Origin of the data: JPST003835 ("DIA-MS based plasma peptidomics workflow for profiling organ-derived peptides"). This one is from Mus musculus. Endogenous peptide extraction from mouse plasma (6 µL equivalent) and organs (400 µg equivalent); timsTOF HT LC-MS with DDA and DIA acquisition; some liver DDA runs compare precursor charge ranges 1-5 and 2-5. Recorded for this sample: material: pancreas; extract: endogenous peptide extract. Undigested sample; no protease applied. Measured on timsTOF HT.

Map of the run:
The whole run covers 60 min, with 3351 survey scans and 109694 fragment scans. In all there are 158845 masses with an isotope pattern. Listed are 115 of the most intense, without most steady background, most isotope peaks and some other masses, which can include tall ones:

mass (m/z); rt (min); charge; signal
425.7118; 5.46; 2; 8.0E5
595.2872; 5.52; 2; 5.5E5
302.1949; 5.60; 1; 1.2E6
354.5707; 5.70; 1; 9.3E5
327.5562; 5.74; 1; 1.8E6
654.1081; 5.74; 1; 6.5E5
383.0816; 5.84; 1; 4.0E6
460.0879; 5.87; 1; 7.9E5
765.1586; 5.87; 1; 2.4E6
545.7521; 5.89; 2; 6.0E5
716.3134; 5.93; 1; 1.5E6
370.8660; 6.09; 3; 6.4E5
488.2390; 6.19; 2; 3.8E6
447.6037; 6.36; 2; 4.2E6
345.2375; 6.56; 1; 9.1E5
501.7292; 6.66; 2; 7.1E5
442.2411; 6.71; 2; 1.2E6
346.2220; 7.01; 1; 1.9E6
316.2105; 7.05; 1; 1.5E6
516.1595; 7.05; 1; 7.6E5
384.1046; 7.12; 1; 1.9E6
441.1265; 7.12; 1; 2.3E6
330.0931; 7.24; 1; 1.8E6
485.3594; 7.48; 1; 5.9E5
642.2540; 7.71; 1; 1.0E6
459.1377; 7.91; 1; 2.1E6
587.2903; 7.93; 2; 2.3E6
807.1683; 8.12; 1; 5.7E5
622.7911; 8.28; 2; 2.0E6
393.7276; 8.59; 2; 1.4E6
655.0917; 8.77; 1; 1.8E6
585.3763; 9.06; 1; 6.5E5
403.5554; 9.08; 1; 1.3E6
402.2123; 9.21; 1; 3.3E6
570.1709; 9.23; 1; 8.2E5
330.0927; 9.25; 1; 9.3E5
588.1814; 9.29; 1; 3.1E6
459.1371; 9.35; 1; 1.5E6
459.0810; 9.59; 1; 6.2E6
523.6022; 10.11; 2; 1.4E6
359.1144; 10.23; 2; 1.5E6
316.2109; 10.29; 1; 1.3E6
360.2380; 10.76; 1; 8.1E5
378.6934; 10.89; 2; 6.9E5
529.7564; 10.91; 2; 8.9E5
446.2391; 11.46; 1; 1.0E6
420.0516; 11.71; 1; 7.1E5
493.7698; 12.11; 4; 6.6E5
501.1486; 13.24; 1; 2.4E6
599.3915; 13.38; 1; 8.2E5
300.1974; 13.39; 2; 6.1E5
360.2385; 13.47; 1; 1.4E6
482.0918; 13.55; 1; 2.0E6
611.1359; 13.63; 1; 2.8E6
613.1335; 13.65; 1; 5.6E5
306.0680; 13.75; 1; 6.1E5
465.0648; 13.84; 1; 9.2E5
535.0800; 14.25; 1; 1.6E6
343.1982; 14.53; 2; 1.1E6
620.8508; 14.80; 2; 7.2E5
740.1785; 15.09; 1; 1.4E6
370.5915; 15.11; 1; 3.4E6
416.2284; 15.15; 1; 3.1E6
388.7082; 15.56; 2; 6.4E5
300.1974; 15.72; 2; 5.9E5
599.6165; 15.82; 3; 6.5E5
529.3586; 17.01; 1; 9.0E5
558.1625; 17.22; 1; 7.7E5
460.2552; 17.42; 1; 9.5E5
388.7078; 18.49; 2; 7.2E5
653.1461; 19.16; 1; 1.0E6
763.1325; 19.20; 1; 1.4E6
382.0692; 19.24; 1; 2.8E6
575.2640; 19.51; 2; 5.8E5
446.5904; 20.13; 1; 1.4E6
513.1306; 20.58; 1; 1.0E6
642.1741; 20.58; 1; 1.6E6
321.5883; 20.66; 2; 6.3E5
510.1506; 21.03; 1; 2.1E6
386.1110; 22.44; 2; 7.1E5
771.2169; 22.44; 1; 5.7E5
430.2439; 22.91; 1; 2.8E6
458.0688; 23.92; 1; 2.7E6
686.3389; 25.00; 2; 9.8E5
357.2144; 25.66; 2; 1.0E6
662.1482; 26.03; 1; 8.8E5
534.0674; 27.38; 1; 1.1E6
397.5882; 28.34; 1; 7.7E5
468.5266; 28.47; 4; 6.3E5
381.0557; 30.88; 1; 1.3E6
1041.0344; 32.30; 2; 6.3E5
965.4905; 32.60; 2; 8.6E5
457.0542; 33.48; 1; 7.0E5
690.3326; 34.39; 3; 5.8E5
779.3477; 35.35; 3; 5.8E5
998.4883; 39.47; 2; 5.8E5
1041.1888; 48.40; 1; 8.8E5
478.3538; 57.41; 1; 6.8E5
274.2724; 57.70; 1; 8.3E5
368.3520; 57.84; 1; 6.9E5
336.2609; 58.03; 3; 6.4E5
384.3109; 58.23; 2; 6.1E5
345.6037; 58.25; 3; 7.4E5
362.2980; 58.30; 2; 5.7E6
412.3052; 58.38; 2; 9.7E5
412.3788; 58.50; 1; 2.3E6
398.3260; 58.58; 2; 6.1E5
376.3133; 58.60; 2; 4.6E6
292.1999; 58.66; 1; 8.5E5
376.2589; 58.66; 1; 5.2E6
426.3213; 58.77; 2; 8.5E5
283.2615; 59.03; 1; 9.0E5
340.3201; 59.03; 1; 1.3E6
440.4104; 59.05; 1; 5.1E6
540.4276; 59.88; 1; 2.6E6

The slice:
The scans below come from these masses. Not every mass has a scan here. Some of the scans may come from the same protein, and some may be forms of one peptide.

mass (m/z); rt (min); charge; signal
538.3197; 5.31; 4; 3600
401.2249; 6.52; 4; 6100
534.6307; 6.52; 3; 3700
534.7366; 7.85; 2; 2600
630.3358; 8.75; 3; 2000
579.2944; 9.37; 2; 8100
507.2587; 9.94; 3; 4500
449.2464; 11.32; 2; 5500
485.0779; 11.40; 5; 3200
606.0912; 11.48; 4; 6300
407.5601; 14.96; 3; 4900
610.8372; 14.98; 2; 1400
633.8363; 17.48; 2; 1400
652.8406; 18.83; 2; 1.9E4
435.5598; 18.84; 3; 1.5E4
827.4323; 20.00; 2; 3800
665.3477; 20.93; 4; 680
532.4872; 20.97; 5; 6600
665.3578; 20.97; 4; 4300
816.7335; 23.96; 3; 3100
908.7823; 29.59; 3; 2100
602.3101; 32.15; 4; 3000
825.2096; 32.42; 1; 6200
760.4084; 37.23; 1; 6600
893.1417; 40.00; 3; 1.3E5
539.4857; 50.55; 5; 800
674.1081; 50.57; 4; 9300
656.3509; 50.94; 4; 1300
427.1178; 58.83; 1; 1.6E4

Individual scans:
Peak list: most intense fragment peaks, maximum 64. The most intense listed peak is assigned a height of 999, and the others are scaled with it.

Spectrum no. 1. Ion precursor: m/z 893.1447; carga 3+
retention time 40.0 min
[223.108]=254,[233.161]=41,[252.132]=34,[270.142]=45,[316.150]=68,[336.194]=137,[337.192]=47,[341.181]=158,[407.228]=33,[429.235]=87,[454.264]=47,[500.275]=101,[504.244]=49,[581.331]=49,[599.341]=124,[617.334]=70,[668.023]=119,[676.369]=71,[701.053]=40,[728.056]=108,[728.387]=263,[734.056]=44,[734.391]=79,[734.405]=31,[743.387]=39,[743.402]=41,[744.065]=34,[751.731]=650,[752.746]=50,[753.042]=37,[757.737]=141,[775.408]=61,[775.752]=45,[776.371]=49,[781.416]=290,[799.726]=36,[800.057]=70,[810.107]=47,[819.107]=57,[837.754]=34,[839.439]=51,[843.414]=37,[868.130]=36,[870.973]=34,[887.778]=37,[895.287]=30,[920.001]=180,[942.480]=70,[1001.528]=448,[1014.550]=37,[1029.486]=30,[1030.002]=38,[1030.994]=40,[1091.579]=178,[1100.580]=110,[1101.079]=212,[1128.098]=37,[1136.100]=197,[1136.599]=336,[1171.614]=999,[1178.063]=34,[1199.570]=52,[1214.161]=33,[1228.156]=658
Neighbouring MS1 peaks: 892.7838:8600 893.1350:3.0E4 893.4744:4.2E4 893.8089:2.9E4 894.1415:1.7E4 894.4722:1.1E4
Rank 1: unknown

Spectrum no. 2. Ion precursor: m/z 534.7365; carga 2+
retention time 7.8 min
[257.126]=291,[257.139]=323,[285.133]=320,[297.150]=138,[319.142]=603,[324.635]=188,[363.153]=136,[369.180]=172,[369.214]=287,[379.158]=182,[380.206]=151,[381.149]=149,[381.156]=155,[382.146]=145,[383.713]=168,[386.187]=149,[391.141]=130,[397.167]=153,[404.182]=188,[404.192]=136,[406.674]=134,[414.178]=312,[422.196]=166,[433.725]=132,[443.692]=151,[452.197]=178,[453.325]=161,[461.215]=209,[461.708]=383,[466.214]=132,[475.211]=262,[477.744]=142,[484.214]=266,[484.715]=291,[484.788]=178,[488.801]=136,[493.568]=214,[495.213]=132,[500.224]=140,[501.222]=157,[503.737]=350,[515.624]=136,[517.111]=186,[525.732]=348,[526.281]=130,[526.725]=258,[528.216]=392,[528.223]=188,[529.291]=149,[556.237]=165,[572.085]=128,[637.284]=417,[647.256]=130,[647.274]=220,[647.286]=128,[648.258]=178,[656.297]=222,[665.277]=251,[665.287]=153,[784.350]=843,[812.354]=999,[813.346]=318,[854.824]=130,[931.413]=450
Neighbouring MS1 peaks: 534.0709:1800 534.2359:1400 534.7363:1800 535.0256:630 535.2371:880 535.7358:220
Rank 1: HFENHFHT
ID confidence: secure, 99%
From: DnaJ homolog subfamily B member 9 (Dnajb9, Q9QYI6)
Peaks accounted for:
257.126: y2
404.192: y3
784.350: y6
931.413: y7
466.214: y7++
285.133: b2
414.178: b3
528.223: b4
665.277: b5
812.354: b6
406.674: b6++
475.211: b7++
637.284: y5-H2O
319.142: y5-H2O++
647.274: b5-H2O
648.258: b5-NH3
324.635: b5-NH3++
257.139: a2
386.187: a3
500.224: a4
525.732: precursor-H2O++
381.156: int. ENH
422.196: int. HFH

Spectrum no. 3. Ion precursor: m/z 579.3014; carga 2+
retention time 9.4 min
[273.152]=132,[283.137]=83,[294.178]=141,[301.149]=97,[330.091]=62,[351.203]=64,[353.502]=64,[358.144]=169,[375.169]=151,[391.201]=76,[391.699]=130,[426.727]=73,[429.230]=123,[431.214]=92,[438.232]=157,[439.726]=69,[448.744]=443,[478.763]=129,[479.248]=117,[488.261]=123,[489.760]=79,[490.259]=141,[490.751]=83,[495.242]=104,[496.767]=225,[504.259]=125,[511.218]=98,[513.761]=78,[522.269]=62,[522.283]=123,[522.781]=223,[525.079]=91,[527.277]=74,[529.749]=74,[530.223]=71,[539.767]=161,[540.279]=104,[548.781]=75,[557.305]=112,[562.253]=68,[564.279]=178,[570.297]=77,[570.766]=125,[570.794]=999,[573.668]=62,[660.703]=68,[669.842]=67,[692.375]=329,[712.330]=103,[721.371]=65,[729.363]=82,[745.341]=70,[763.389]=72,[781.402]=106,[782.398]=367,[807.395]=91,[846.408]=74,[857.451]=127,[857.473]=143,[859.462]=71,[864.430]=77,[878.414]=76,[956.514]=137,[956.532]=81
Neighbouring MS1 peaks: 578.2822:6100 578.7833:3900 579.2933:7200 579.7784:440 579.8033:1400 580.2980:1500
Rank 1: NSVKQYSGKF
ID confidence: secure, 99%
From: Heterogeneous nuclear ribonucleoprotein K (Hnrnpk, P61979)
Peaks accounted for:
294.178: y2
351.203: y3
438.232: y4
729.363: y6
857.451: y7
429.230: y7++
956.514: y8
478.763: y8++
522.283: y9++
301.149: b3
557.305: b5
807.395: b7
864.430: b8
496.767: b9++
712.330: y6-NH3
513.761: y9-NH3++
283.137: b3-H2O
540.279: b5-NH3
846.408: b8-H2O
273.152: a3
570.297: precursor-H2O++
570.794: precursor-NH3++

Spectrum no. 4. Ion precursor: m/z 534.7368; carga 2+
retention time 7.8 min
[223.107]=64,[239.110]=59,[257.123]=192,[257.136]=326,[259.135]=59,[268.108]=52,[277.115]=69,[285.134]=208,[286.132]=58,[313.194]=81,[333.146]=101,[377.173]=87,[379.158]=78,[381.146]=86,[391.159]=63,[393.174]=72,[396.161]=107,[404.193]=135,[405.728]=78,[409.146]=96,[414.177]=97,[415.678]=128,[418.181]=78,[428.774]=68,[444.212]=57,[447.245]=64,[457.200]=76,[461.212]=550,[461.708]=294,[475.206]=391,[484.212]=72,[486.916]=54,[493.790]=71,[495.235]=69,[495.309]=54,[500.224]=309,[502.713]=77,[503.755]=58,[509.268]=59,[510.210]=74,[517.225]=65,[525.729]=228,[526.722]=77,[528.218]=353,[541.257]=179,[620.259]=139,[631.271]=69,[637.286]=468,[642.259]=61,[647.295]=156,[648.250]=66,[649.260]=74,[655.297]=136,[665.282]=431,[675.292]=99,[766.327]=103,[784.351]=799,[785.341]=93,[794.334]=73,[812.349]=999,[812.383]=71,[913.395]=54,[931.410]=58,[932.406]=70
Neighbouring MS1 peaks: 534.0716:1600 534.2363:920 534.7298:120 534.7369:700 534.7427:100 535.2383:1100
Same precursor as scan 2 and at about the same time. The peaks in common include scan 2's b4, b5, b6, b7++, y2, y3, y6 and y7.
Rank 1: HFENHFHT
ID confidence: secure, 99%
From: DnaJ homolog subfamily B member 9 (Dnajb9, Q9QYI6)
Peaks accounted for:
257.123: y2
404.193: y3
541.257: y4
655.297: y5
784.351: y6
931.410: y7
285.134: b2
414.177: b3
528.218: b4
665.282: b5
333.146: b5++
812.349: b6
475.206: b7++
239.110: y2-H2O
637.286: y5-H2O
766.327: y6-H2O
913.395: y7-H2O
457.200: y7-H2O++
396.161: b3-H2O
510.210: b4-H2O
648.250: b5-NH3
794.334: b6-H2O
257.136: a2
500.224: a4
525.729: precursor-H2O++

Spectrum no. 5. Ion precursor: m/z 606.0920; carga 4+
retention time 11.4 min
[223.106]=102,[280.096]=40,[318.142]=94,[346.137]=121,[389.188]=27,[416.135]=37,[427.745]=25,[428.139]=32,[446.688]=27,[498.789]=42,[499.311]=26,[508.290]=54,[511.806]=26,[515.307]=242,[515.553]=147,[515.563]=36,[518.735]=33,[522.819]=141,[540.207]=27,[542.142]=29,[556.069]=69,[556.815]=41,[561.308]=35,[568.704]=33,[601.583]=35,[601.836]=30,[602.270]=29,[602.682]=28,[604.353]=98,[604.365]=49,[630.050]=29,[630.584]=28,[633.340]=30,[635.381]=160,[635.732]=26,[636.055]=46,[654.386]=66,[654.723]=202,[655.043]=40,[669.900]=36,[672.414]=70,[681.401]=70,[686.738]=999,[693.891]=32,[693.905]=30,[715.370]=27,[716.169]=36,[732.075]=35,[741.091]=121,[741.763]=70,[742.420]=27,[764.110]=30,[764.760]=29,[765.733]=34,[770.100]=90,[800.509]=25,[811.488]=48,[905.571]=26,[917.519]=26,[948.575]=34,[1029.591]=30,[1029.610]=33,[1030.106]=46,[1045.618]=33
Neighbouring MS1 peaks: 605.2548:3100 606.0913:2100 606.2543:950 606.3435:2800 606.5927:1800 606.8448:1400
Rank 1: (+42.01)-ASYPGPGKSKAKYPFKKRAGLQ
ID confidence: probable, 90%
From: AMP deaminase 2 (Ampd2, Q9DBT5)
Peaks accounted for:
672.414: y6
800.509: y7
522.819: y9++
604.353: y10++
811.488: y14++
635.381: y17+++
654.386: y18+++
1029.610: y19++
686.738: y19+++
515.307: y19++++
741.091: y20+++
556.069: y20++++
770.100: y21+++
346.137: b3-H2O
601.583: precursor-H2O++++
601.836: precursor-NH3++++
318.142: int. YPG
515.553: y19++++ 13C
1030.106: y19++ 13C

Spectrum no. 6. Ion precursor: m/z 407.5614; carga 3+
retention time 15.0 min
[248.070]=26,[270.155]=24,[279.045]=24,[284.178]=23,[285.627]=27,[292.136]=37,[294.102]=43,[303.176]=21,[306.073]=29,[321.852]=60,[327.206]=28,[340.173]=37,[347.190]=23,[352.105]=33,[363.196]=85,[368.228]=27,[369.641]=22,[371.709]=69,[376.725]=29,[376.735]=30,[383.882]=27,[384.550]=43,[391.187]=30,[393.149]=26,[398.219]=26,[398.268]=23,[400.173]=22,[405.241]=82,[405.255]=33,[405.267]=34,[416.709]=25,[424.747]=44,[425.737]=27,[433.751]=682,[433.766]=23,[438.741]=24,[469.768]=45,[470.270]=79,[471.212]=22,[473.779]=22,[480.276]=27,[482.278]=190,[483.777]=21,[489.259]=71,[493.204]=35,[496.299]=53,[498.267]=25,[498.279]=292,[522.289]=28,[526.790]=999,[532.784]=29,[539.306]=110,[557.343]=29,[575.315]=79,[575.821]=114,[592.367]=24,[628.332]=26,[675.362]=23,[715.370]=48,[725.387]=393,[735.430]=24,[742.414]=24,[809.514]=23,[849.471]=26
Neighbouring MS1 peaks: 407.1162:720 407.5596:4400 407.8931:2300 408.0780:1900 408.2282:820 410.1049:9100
Rank 1: APGGPVPRAGRW
ID confidence: secure, 99%
From: Sortilin (Sort1, Q6PHU5)
Peaks accounted for:
489.259: y4
742.414: y6
371.709: y6++
469.768: y8++
498.279: y9++
526.790: y10++
575.315: y11++
383.882: y11+++
628.332: y5-NH3
725.387: y6-NH3
363.196: y6-NH3++

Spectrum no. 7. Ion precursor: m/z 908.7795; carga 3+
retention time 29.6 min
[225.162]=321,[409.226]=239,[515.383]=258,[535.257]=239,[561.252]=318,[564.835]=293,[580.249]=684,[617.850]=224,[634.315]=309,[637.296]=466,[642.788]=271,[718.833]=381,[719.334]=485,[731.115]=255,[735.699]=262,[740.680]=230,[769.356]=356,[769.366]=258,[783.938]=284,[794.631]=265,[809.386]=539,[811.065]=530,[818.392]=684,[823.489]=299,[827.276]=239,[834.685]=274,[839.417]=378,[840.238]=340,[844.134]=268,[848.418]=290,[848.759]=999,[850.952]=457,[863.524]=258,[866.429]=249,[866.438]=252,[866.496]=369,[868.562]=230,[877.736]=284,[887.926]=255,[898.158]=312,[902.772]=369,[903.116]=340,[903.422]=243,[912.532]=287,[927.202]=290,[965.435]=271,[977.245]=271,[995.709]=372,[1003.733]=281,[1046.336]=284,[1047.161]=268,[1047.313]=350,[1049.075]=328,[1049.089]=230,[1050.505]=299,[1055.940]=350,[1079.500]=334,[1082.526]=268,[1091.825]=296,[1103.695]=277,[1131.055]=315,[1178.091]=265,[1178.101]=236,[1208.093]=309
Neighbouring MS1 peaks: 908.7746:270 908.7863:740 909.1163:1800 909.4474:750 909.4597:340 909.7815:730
Rank 1: (+42.01)-SGGKYVDSEGHLYTVPIREQGNIY
ID confidence: uncertain, 60%
From: Caveolin-1 (Cav1, P49817), if the peptide is right
Peaks accounted for:
535.257: b5
634.315: b6
965.435: b9
580.249: b11++
818.392: b15++
809.386: b15-H2O++
902.772: precursor-H2O+++
903.116: precursor-NH3+++

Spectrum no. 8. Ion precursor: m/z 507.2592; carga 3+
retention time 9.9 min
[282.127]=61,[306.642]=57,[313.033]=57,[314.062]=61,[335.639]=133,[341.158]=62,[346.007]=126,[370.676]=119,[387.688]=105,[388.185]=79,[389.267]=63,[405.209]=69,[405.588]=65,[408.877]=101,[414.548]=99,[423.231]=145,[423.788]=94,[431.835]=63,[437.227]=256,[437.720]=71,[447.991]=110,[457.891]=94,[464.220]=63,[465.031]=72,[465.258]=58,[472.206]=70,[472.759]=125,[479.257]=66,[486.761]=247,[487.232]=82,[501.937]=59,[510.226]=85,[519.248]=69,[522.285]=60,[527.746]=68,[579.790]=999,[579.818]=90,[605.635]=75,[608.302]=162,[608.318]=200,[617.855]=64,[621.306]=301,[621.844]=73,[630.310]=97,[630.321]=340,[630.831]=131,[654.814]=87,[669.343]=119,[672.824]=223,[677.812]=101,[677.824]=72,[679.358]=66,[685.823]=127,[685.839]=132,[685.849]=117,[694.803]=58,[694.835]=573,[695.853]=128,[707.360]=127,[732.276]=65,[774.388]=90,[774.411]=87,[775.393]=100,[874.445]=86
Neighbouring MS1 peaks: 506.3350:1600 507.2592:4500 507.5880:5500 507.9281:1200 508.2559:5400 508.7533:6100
Rank 1: GHSARQHVVADTEL
ID confidence: secure, 99%
From: Hematopoietic progenitor cell antigen CD34 (Cd34, Q64314)
Peaks accounted for:
774.388: b7
387.688: b7++
437.227: b8++
486.761: b9++
522.285: b10++
579.790: b11++
630.321: b12++
694.835: b13++
621.306: b12-H2O++
685.839: b13-H2O++

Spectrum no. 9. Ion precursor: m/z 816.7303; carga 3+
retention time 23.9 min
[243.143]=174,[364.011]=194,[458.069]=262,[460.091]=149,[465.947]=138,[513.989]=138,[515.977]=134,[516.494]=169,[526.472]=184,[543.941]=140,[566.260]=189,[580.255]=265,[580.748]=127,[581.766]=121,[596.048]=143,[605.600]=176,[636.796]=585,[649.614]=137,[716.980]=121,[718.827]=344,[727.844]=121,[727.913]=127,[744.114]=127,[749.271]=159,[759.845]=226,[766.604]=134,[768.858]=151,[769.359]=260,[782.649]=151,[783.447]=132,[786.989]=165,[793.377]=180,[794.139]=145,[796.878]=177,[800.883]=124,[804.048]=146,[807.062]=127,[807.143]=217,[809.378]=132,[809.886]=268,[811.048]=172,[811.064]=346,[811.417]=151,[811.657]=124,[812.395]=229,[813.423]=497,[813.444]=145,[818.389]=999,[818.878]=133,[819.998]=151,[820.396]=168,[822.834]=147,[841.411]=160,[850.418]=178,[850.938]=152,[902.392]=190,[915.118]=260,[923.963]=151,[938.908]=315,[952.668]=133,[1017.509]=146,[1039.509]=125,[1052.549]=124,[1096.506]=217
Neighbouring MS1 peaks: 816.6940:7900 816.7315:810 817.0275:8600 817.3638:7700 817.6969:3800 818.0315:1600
Rank 1: (+42.01)-SGGKYVDSEGHLYTVPIREQGN
ID confidence: uncertain, 60%
From: Caveolin-1 (Cav1, P49817), if the peptide is right
Peaks accounted for:
813.423: y7
850.418: y15++
580.255: b11++
636.796: b12++
768.858: b14++
818.389: b15++
841.411: y15-H2O++
759.845: b14-H2O++
809.378: b15-H2O++
811.048: precursor-NH3+++
769.359: b14++ 13C

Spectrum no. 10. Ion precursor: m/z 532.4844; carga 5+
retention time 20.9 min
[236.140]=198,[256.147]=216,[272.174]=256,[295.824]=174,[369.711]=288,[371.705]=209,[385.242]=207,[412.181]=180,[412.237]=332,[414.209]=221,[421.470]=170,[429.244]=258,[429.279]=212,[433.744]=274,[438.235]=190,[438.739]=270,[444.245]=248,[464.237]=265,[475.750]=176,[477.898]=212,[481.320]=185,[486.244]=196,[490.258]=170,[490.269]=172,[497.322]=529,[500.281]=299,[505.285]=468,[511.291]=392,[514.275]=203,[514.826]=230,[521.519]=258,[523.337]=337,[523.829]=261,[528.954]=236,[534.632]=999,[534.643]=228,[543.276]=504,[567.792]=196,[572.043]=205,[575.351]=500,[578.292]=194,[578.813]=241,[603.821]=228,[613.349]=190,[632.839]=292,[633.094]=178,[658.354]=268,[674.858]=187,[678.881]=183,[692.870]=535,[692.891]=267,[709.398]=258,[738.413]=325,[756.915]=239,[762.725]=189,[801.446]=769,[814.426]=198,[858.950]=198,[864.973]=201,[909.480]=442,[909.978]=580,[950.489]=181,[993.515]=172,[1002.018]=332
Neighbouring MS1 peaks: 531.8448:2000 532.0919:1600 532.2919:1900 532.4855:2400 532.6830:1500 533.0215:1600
Rank 1: MPKWINATDPSARTLTHYKSAAKA
ID confidence: probable, 90%
From: Asparagine synthetase [glutamine-hydrolyzing] (Asns, Q61024)
Peaks accounted for:
575.351: y6
738.413: y7
369.711: y7++
438.235: y8++
709.398: y13++
801.446: y15++
534.632: y15+++
858.950: y16++
909.480: y17++
1002.018: y19++
543.276: b4
814.426: b22+++
429.244: y5-H2O
993.515: y19-NH3++
412.237: int. PKW
909.978: y17++ 13C

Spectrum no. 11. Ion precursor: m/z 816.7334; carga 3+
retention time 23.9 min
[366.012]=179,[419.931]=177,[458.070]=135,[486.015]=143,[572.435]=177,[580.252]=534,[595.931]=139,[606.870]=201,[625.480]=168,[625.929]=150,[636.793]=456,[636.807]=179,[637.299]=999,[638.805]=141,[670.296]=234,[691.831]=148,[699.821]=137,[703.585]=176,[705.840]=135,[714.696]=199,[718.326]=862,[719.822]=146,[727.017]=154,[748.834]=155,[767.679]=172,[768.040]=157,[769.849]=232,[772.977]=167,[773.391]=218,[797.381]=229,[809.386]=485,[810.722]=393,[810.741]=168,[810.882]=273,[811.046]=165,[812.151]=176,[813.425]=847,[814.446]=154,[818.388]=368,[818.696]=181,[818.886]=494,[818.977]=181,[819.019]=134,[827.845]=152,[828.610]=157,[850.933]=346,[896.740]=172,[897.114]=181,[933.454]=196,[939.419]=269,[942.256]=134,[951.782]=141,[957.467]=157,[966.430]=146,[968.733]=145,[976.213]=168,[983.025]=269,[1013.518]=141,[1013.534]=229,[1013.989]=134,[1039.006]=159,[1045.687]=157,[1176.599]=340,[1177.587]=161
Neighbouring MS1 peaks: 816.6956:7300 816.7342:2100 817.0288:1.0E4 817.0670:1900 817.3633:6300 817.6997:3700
Rank 1: (+42.01)-SGGKYVDSEGHLYTVPIREQGN
ID confidence: probable, 90%
From: Caveolin-1 (Cav1, P49817)
Peaks accounted for:
813.425: y7
1013.534: y9
1176.599: y10
957.467: y17++
1039.006: y18++
580.252: b11++
636.793: b12++
718.326: b13++
818.388: b15++
809.386: b15-H2O++
810.722: precursor-H2O+++
811.046: precursor-NH3+++
818.886: b15++ 13C

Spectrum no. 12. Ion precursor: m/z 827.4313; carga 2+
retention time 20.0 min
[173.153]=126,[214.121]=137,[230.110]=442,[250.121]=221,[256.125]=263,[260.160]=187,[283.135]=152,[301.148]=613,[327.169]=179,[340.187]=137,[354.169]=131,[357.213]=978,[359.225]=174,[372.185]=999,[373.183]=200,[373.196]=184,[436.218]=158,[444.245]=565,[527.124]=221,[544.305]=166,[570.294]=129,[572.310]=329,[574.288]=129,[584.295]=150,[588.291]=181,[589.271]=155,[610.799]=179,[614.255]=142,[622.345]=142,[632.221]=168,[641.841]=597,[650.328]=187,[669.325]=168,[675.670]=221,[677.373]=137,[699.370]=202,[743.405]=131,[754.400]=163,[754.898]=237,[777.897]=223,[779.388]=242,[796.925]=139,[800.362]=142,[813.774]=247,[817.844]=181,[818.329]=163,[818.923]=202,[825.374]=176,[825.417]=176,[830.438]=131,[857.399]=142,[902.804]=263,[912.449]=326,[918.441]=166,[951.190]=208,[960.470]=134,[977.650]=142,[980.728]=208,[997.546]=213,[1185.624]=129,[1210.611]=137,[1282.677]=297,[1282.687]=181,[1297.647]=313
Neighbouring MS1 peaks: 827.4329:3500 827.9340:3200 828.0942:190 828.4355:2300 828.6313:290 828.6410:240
Rank 1: ASAAAPEARSGLGASPLQ
ID confidence: secure, 99%
From: AMP deaminase 2 (Ampd2, Q9DBT5)
Peaks accounted for:
260.160: y2
357.213: y3
444.245: y4
572.310: y6
1185.624: y12
1282.677: y13
641.841: y13++
677.373: y14++
230.110: b3
301.148: b4
372.185: b5
669.325: b8
825.417: b9
912.449: b10
570.294: b13++
1210.611: b14
1297.647: b15
754.400: b17++
340.187: y3-NH3
283.135: b4-H2O
818.923: precursor-NH3++
214.121: int. AAA
754.898: b17++ 13C

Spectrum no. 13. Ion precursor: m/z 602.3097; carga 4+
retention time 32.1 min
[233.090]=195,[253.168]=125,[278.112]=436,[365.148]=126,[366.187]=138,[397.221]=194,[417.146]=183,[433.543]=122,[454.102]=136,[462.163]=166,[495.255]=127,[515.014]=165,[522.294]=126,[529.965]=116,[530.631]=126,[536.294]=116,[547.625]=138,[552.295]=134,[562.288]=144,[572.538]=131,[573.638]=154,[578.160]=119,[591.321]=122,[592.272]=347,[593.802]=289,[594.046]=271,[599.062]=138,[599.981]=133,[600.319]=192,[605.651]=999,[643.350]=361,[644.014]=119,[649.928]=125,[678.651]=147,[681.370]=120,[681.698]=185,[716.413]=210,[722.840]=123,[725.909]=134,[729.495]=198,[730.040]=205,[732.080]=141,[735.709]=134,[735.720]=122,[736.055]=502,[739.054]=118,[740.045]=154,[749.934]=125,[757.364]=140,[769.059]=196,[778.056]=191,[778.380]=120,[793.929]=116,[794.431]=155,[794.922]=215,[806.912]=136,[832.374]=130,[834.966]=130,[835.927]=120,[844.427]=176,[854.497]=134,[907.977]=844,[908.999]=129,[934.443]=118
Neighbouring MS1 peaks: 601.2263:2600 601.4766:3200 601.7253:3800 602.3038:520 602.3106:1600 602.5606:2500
Rank 1: SNYNLPMHKMMNTDLSRILK
ID confidence: probable, 90%
From: Large ribosomal subunit protein uL4 (Rpl4, Q9D8E6)
Peaks accounted for:
729.495: y6
793.929: y13++
907.977: y15++
605.651: y15+++
643.350: y16+++
681.370: y17+++
735.720: y18+++
365.148: b3
592.272: b5
678.651: b17+++
462.163: b4-NH3
794.431: y13++ 13C

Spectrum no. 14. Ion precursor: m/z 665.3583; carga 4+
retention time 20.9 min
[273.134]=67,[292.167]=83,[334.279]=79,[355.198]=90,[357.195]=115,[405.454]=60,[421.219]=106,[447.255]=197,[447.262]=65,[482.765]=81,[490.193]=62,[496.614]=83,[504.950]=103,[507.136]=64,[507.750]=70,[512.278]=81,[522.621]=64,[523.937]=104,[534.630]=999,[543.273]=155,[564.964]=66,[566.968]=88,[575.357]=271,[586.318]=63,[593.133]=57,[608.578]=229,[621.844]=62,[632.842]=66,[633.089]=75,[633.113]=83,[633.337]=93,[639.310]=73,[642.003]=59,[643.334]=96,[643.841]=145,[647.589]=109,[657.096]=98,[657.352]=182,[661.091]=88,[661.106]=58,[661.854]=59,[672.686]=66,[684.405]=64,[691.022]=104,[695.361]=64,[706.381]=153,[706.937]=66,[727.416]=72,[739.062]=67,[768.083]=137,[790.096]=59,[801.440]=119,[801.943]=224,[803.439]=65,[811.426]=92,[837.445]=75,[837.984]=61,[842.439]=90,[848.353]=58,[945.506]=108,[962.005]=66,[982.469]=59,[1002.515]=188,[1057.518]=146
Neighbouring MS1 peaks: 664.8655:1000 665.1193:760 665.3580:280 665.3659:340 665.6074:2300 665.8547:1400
Same neutral mass as scan 10, in a different charge state and at about the same time. Recurring here: scan 10's b4, y6, y15++ and y15+++.
Rank 1: MPKWINATDPSARTLTHYKSAAKA
ID confidence: probable, 90%
From: Asparagine synthetase [glutamine-hydrolyzing] (Asns, Q61024)
Peaks accounted for:
447.255: y5
575.357: y6
801.440: y15++
534.630: y15+++
768.083: y21+++
357.195: b3
543.273: b4
421.219: b7++
1057.518: b9
523.937: b14+++
695.361: b18+++
661.091: precursor-NH3++++
801.943: y15++ 13C

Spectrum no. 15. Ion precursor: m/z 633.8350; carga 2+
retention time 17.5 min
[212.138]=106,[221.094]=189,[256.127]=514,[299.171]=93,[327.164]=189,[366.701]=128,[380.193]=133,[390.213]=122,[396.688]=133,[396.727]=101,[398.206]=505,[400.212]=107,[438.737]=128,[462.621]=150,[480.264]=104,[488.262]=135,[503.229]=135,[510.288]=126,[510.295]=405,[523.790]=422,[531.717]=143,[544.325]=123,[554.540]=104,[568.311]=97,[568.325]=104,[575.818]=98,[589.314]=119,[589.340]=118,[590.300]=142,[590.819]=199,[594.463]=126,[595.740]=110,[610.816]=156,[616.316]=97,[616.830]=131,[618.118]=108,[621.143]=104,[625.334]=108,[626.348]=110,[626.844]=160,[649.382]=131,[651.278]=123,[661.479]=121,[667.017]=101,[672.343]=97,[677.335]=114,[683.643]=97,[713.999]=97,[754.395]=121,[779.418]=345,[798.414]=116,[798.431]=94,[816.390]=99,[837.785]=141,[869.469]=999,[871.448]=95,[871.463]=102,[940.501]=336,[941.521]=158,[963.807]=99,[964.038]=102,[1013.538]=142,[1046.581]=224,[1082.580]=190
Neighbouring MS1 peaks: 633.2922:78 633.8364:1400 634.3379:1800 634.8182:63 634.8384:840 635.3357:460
Rank 1: SPAAAPRQPGLMA
ID confidence: secure, 99%
From: Coiled-coil-helix-coiled-coil-helix domain-containing protein 2 (Chchd2, Q9D1L0)
Peaks accounted for:
221.094: y2
488.262: y5
616.316: y6
869.469: y8
940.501: y9
1082.580: y11
256.127: b3
327.164: b4
398.206: b5
779.418: b8
390.213: b8++
438.737: b9++
1046.581: b11
523.790: b11++
589.314: b12++
380.193: b5-H2O
299.171: a4
625.334: precursor-NH3++
649.382: int. PRQPGL

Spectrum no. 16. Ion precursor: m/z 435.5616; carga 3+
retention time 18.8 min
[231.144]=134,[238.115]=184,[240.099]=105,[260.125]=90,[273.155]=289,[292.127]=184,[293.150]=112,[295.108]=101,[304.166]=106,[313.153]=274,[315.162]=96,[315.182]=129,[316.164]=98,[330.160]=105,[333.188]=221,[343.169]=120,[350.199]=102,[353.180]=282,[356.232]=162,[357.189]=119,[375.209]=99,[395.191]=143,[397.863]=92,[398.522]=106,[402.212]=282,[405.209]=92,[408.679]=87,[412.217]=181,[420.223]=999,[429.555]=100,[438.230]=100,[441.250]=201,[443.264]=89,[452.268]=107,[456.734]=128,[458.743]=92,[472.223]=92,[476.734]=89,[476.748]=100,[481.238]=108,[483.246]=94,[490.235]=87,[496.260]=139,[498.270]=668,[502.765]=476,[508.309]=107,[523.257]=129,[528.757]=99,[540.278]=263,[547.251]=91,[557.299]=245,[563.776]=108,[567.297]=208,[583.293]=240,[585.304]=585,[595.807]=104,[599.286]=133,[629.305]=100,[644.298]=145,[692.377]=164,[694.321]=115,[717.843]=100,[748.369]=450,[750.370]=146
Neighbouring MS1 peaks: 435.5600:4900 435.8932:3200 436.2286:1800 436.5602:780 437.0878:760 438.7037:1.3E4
Against scan 3, this peptide measures about 147.07 Da heavier. Recurring here: scan 3's b5. Shifted by that mass, divided by the ion's charge: that scan's y2 to 441.250 (y3 here), y3 to 498.270 (y4 here), y4 to 585.304 (y5 here), y7++ to 502.765 (y8++ here), y9++ to 595.807 (y10++ here).
Rank 1: NSVKQYSGKFF
ID confidence: secure, 99%
From: Heterogeneous nuclear ribonucleoprotein K (Hnrnpk, P61979)
Peaks accounted for:
313.153: y2
441.250: y3
498.270: y4
585.304: y5
293.150: y5++
748.369: y6
502.765: y8++
595.807: y10++
557.299: b5
481.238: y4-NH3
567.297: y5-H2O
412.217: b4-NH3
540.278: b5-NH3
395.191: b7-H2O++
273.155: a3
429.555: precursor-H2O+++
356.232: int. VKQ
420.223: int. KQY

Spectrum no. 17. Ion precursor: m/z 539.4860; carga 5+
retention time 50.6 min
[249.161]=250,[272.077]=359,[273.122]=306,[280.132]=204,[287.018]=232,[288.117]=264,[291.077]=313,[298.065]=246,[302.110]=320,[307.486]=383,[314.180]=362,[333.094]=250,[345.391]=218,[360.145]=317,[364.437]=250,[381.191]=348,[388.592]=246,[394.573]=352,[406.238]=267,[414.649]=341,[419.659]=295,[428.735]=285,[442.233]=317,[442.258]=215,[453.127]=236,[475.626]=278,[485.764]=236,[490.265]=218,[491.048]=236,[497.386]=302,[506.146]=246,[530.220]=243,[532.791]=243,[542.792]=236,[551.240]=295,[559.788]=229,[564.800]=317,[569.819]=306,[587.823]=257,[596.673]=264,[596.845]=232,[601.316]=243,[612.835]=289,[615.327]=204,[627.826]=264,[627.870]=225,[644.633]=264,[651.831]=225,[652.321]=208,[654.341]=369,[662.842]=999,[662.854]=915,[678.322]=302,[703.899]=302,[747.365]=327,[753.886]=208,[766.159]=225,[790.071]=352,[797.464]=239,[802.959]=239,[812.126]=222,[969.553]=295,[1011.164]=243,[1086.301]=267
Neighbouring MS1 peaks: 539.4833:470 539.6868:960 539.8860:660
Rank 1: ATDWRLILDWVPYINGKFKKDD
ID confidence: probable, 85%
From: Cytochrome b-c1 complex subunit 10 (Uqcr11, Q9CPX8)
Peaks accounted for:
652.321: y5
532.791: y9++
662.854: y11++
442.233: y11+++
288.117: b3
428.735: b7++
969.553: b8
542.792: b9++
360.145: y3-NH3
654.341: y11-NH3++

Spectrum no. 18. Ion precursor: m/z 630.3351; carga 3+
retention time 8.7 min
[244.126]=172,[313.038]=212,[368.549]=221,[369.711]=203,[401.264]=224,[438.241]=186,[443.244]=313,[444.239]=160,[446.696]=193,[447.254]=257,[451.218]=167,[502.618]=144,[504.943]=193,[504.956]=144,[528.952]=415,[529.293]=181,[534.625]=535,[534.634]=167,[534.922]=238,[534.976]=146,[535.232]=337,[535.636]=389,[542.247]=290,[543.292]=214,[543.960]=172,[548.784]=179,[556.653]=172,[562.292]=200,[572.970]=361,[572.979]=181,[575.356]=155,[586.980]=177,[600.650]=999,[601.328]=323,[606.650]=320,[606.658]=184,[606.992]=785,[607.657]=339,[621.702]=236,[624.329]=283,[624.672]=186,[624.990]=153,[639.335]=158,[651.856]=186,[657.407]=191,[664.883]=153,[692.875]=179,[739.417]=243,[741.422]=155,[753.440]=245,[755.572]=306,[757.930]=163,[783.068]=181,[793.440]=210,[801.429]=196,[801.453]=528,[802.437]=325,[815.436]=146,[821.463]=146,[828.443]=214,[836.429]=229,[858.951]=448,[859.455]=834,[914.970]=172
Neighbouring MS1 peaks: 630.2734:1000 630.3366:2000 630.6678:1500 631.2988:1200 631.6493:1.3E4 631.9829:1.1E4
Relative to scan 10, this peptide measures about 769.40 Da lighter. Shared peaks include scan 10's y6, y7++, y8++, y15++, y15+++ and y16++.
Rank 1: ATDPSARTLTHYKSAAKA
ID confidence: probable, 90%
From: Asparagine synthetase [glutamine-hydrolyzing] (Asns, Q61024)
Peaks accounted for:
447.254: y5
575.356: y6
369.711: y7++
438.241: y8++
801.453: y15++
534.634: y15+++
858.951: y16++
572.970: y16+++
606.658: y17+++
836.429: b16++
664.883: y12-H2O++
624.329: precursor-H2O+++
859.455: y16++ 13C

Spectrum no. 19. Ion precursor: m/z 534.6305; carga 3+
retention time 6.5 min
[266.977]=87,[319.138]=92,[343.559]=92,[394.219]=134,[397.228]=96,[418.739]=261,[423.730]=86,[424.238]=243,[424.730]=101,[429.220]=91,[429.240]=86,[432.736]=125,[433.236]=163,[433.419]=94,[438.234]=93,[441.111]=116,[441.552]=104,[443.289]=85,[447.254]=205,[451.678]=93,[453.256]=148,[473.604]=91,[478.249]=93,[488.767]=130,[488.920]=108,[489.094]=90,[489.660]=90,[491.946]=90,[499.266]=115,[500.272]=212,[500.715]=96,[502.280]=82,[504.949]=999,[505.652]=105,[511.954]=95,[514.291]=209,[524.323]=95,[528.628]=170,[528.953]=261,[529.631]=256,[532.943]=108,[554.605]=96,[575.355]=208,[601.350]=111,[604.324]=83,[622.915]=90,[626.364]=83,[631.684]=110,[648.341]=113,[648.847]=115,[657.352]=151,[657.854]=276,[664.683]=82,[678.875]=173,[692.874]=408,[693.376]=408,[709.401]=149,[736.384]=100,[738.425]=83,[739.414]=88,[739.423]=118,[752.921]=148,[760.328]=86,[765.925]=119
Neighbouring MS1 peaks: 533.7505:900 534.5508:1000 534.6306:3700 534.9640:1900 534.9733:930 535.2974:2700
Against scan 18, the neutral mass is about 287.11 Da lighter. Shared peaks include scan 18's y5, y6 and y8++. Shifted by that mass, divided by the ion's charge: scan 18's b16++ to 692.874 (b13++ here).
Rank 1: PSARTLTHYKSAAKA
ID confidence: secure, 99%
From: Asparagine synthetase [glutamine-hydrolyzing] (Asns, Q61024)
Peaks accounted for:
447.254: y5
575.355: y6
738.425: y7
438.234: y8++
488.767: y9++
709.401: y13++
752.921: y14++
502.280: y14+++
626.364: b6
432.736: b8++
657.352: b12++
692.874: b13++
429.240: y5-H2O
394.219: b4-H2O
423.730: b8-H2O++
648.341: b12-H2O++
648.847: b12-NH3++
528.628: precursor-H2O+++
528.953: precursor-NH3+++
693.376: b13++ 13C

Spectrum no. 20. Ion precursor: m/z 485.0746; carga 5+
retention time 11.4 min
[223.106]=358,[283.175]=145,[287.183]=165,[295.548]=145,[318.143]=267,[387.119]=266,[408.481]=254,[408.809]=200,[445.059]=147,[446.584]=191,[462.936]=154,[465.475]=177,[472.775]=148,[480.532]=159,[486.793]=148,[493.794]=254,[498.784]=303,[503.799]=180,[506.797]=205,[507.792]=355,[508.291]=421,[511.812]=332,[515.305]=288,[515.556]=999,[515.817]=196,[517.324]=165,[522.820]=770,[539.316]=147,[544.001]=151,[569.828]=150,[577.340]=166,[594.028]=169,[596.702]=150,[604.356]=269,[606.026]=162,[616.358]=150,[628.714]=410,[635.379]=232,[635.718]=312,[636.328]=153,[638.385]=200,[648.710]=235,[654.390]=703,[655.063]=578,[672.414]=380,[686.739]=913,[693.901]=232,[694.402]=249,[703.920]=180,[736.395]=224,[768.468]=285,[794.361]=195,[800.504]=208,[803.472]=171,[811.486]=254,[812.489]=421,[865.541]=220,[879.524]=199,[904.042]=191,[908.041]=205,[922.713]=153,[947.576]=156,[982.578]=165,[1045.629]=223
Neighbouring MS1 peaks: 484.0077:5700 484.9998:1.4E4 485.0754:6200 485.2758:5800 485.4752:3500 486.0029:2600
Same neutral mass as scan 5, at another charge and at about the same time. The peaks in common include scan 5's y6, y7, y9++, y10++, y14++, y17+++, y18+++ and y19+++.
Rank 1: (+42.01)-ASYPGPGKSKAKYPFKKRAGLQ
ID confidence: secure, 99%
From: AMP deaminase 2 (Ampd2, Q9DBT5)
Peaks accounted for:
672.414: y6
800.504: y7
947.576: y8
522.820: y9++
604.356: y10++
703.920: y12++
811.486: y14++
904.042: y16++
635.379: y17+++
654.390: y18+++
686.739: y19+++
445.059: y20^5
283.175: int. PGK
318.143: int. YPG
635.718: y17+++ 13C

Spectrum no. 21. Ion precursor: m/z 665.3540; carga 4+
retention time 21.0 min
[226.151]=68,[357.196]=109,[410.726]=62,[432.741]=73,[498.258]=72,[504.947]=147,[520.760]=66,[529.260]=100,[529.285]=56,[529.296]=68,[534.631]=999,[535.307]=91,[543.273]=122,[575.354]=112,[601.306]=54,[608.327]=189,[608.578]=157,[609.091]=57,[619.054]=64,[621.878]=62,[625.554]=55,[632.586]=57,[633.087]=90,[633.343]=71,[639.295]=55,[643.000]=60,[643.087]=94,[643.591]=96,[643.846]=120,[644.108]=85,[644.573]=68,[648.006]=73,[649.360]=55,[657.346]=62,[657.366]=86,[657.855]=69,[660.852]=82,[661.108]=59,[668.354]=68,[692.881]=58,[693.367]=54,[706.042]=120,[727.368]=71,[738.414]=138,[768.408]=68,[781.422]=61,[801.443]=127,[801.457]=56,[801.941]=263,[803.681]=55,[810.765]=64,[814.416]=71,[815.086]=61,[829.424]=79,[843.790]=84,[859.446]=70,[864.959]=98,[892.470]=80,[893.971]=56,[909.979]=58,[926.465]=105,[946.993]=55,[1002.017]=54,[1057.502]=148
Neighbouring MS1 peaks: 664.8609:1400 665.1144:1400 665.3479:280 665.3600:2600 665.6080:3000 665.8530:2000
The same neutral mass as scan 10, at another charge and at about the same time. Recurring here: scan 10's b4, b22+++, y6, y7, y15++, y15+++ and y19++.
Rank 1: MPKWINATDPSARTLTHYKSAAKA
ID confidence: probable, 90%
From: Asparagine synthetase [glutamine-hydrolyzing] (Asns, Q61024)
Peaks accounted for:
575.354: y6
738.414: y7
801.443: y15++
534.631: y15+++
1002.017: y19++
668.354: y19+++
706.042: y20+++
810.765: y22+++
608.327: y22++++
357.196: b3
543.273: b4
1057.502: b9
529.260: b9++
892.470: b16++
814.416: b22+++
660.852: precursor-H2O++++
608.578: y22++++ 13C
661.108: precursor-H2O++++ 13C

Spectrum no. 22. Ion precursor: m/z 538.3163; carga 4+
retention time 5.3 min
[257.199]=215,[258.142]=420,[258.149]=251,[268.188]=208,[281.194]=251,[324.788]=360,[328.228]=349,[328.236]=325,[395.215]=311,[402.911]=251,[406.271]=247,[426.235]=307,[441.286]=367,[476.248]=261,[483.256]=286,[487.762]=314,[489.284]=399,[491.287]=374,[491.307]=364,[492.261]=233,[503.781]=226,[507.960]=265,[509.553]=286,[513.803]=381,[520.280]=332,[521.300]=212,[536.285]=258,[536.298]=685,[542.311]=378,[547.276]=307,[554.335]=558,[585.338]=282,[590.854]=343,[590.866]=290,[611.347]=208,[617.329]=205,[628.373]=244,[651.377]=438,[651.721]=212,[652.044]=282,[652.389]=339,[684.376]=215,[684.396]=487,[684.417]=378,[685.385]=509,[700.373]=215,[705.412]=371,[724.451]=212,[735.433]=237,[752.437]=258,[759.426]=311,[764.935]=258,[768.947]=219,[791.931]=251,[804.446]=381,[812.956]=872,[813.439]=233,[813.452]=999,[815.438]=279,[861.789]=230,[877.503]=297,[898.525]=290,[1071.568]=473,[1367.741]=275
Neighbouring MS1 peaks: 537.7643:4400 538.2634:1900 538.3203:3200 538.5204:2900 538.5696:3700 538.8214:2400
Rank 1: VVAKKPAEKKPTTEEKKPAA
ID confidence: probable, 90%
From: Large ribosomal subunit protein uL4 (Rpl4, Q9D8E6)
Peaks accounted for:
258.142: y3
487.762: y9++
1071.568: y10
536.285: y10++
812.956: y15++
542.311: y15+++
651.377: y18+++
684.396: y19+++
804.446: y15-NH3++
813.452: y15++ 13C

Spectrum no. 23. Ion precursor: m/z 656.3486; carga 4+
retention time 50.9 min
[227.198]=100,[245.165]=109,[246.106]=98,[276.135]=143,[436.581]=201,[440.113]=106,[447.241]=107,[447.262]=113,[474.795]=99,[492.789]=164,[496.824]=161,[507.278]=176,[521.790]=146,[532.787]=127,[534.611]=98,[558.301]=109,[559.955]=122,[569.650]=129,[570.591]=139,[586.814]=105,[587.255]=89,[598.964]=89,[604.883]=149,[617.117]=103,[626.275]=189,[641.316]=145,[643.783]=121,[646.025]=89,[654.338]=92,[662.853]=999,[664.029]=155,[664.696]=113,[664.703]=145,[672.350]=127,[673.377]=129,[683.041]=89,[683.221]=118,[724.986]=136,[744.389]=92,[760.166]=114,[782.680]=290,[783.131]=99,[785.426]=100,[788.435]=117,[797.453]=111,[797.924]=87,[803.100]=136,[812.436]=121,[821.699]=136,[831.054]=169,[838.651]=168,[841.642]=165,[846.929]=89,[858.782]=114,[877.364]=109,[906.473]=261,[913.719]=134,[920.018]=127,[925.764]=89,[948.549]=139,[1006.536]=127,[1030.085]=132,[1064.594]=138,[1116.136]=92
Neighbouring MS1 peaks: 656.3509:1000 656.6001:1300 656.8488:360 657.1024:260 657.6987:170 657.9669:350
Compared with scan 17, the neutral mass is about 71.03 Da lighter. Recurring here: that scan's y9++ and y11++. Moved by the same mass, divided by the ion's charge: that scan's b9++ to 507.278 (b8++ here).
Rank 1: TDWRLILDWVPYINGKFKKDD
ID confidence: probable, 90%
From: Cytochrome b-c1 complex subunit 10 (Uqcr11, Q9CPX8)
Peaks accounted for:
1064.594: y9
532.787: y9++
662.853: y11++
672.350: b5
785.426: b6
507.278: b8++
654.338: b5-H2O

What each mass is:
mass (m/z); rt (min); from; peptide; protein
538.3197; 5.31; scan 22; VVAKKPAEKKPTTEEKKPAA; Rpl4
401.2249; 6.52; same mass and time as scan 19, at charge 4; PSARTLTHYKSAAKA; Asns
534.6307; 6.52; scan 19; PSARTLTHYKSAAKA; Asns
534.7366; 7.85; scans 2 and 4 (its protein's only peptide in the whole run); HFENHFHT; Dnajb9 (rests on one peptide)
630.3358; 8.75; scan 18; ATDPSARTLTHYKSAAKA; Asns
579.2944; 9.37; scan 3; NSVKQYSGKF; Hnrnpk
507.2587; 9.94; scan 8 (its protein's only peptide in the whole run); GHSARQHVVADTEL; Cd34 (rests on one peptide)
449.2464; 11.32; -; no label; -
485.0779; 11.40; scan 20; (+42.01)-ASYPGPGKSKAKYPFKKRAGLQ; Ampd2
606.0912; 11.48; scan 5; (+42.01)-ASYPGPGKSKAKYPFKKRAGLQ; Ampd2
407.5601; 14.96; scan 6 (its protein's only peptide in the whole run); APGGPVPRAGRW; Sort1 (rests on one peptide)
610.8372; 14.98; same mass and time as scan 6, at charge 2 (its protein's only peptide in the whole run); APGGPVPRAGRW; Sort1 (rests on one peptide)
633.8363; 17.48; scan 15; SPAAAPRQPGLMA; Chchd2
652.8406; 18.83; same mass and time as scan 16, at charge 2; NSVKQYSGKFF; Hnrnpk
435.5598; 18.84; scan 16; NSVKQYSGKFF; Hnrnpk
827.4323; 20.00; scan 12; ASAAAPEARSGLGASPLQ; Ampd2
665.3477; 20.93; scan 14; MPKWINATDPSARTLTHYKSAAKA; Asns
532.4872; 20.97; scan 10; MPKWINATDPSARTLTHYKSAAKA; Asns
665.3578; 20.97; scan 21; MPKWINATDPSARTLTHYKSAAKA; Asns
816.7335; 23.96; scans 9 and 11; (+42.01)-SGGKYVDSEGHLYTVPIREQGN; Cav1
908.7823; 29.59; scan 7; (+42.01)-SGGKYVDSEGHLYTVPIREQGNIY (uncertain); Cav1, if the peptide is right
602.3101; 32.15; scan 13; SNYNLPMHKMMNTDLSRILK; Rpl4
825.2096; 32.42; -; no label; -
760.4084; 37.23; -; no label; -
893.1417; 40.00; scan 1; no label; -
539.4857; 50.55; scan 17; ATDWRLILDWVPYINGKFKKDD; Uqcr11
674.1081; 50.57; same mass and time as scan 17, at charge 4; ATDWRLILDWVPYINGKFKKDD; Uqcr11
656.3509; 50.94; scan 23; TDWRLILDWVPYINGKFKKDD; Uqcr11
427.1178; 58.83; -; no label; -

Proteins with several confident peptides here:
- Scans 3 and 16: 2 peptides of Heterogeneous nuclear ribonucleoprotein K (Hnrnpk, P61979). These scans cover residues 453-463 of its 463 residues.
- Scans 5, 12 and 20: 2 peptides of AMP deaminase 2 (Ampd2, Q9DBT5). These scans cover residues 2-41 of its 824 residues.
- Scans 10, 14, 18, 19 and 21: 3 peptides of Asparagine synthetase [glutamine-hydrolyzing] (Asns, Q61024). These scans cover residues 538-561 of its 561 residues.
- Scans 13 and 22: 2 peptides of Large ribosomal subunit protein uL4 (Rpl4, Q9D8E6). These scans cover residues 275-294 and 400-419 of its 419 residues.
- Scans 17 and 23: 2 peptides of Cytochrome b-c1 complex subunit 10 (Uqcr11, Q9CPX8). These scans cover residues 35-56 of its 56 residues.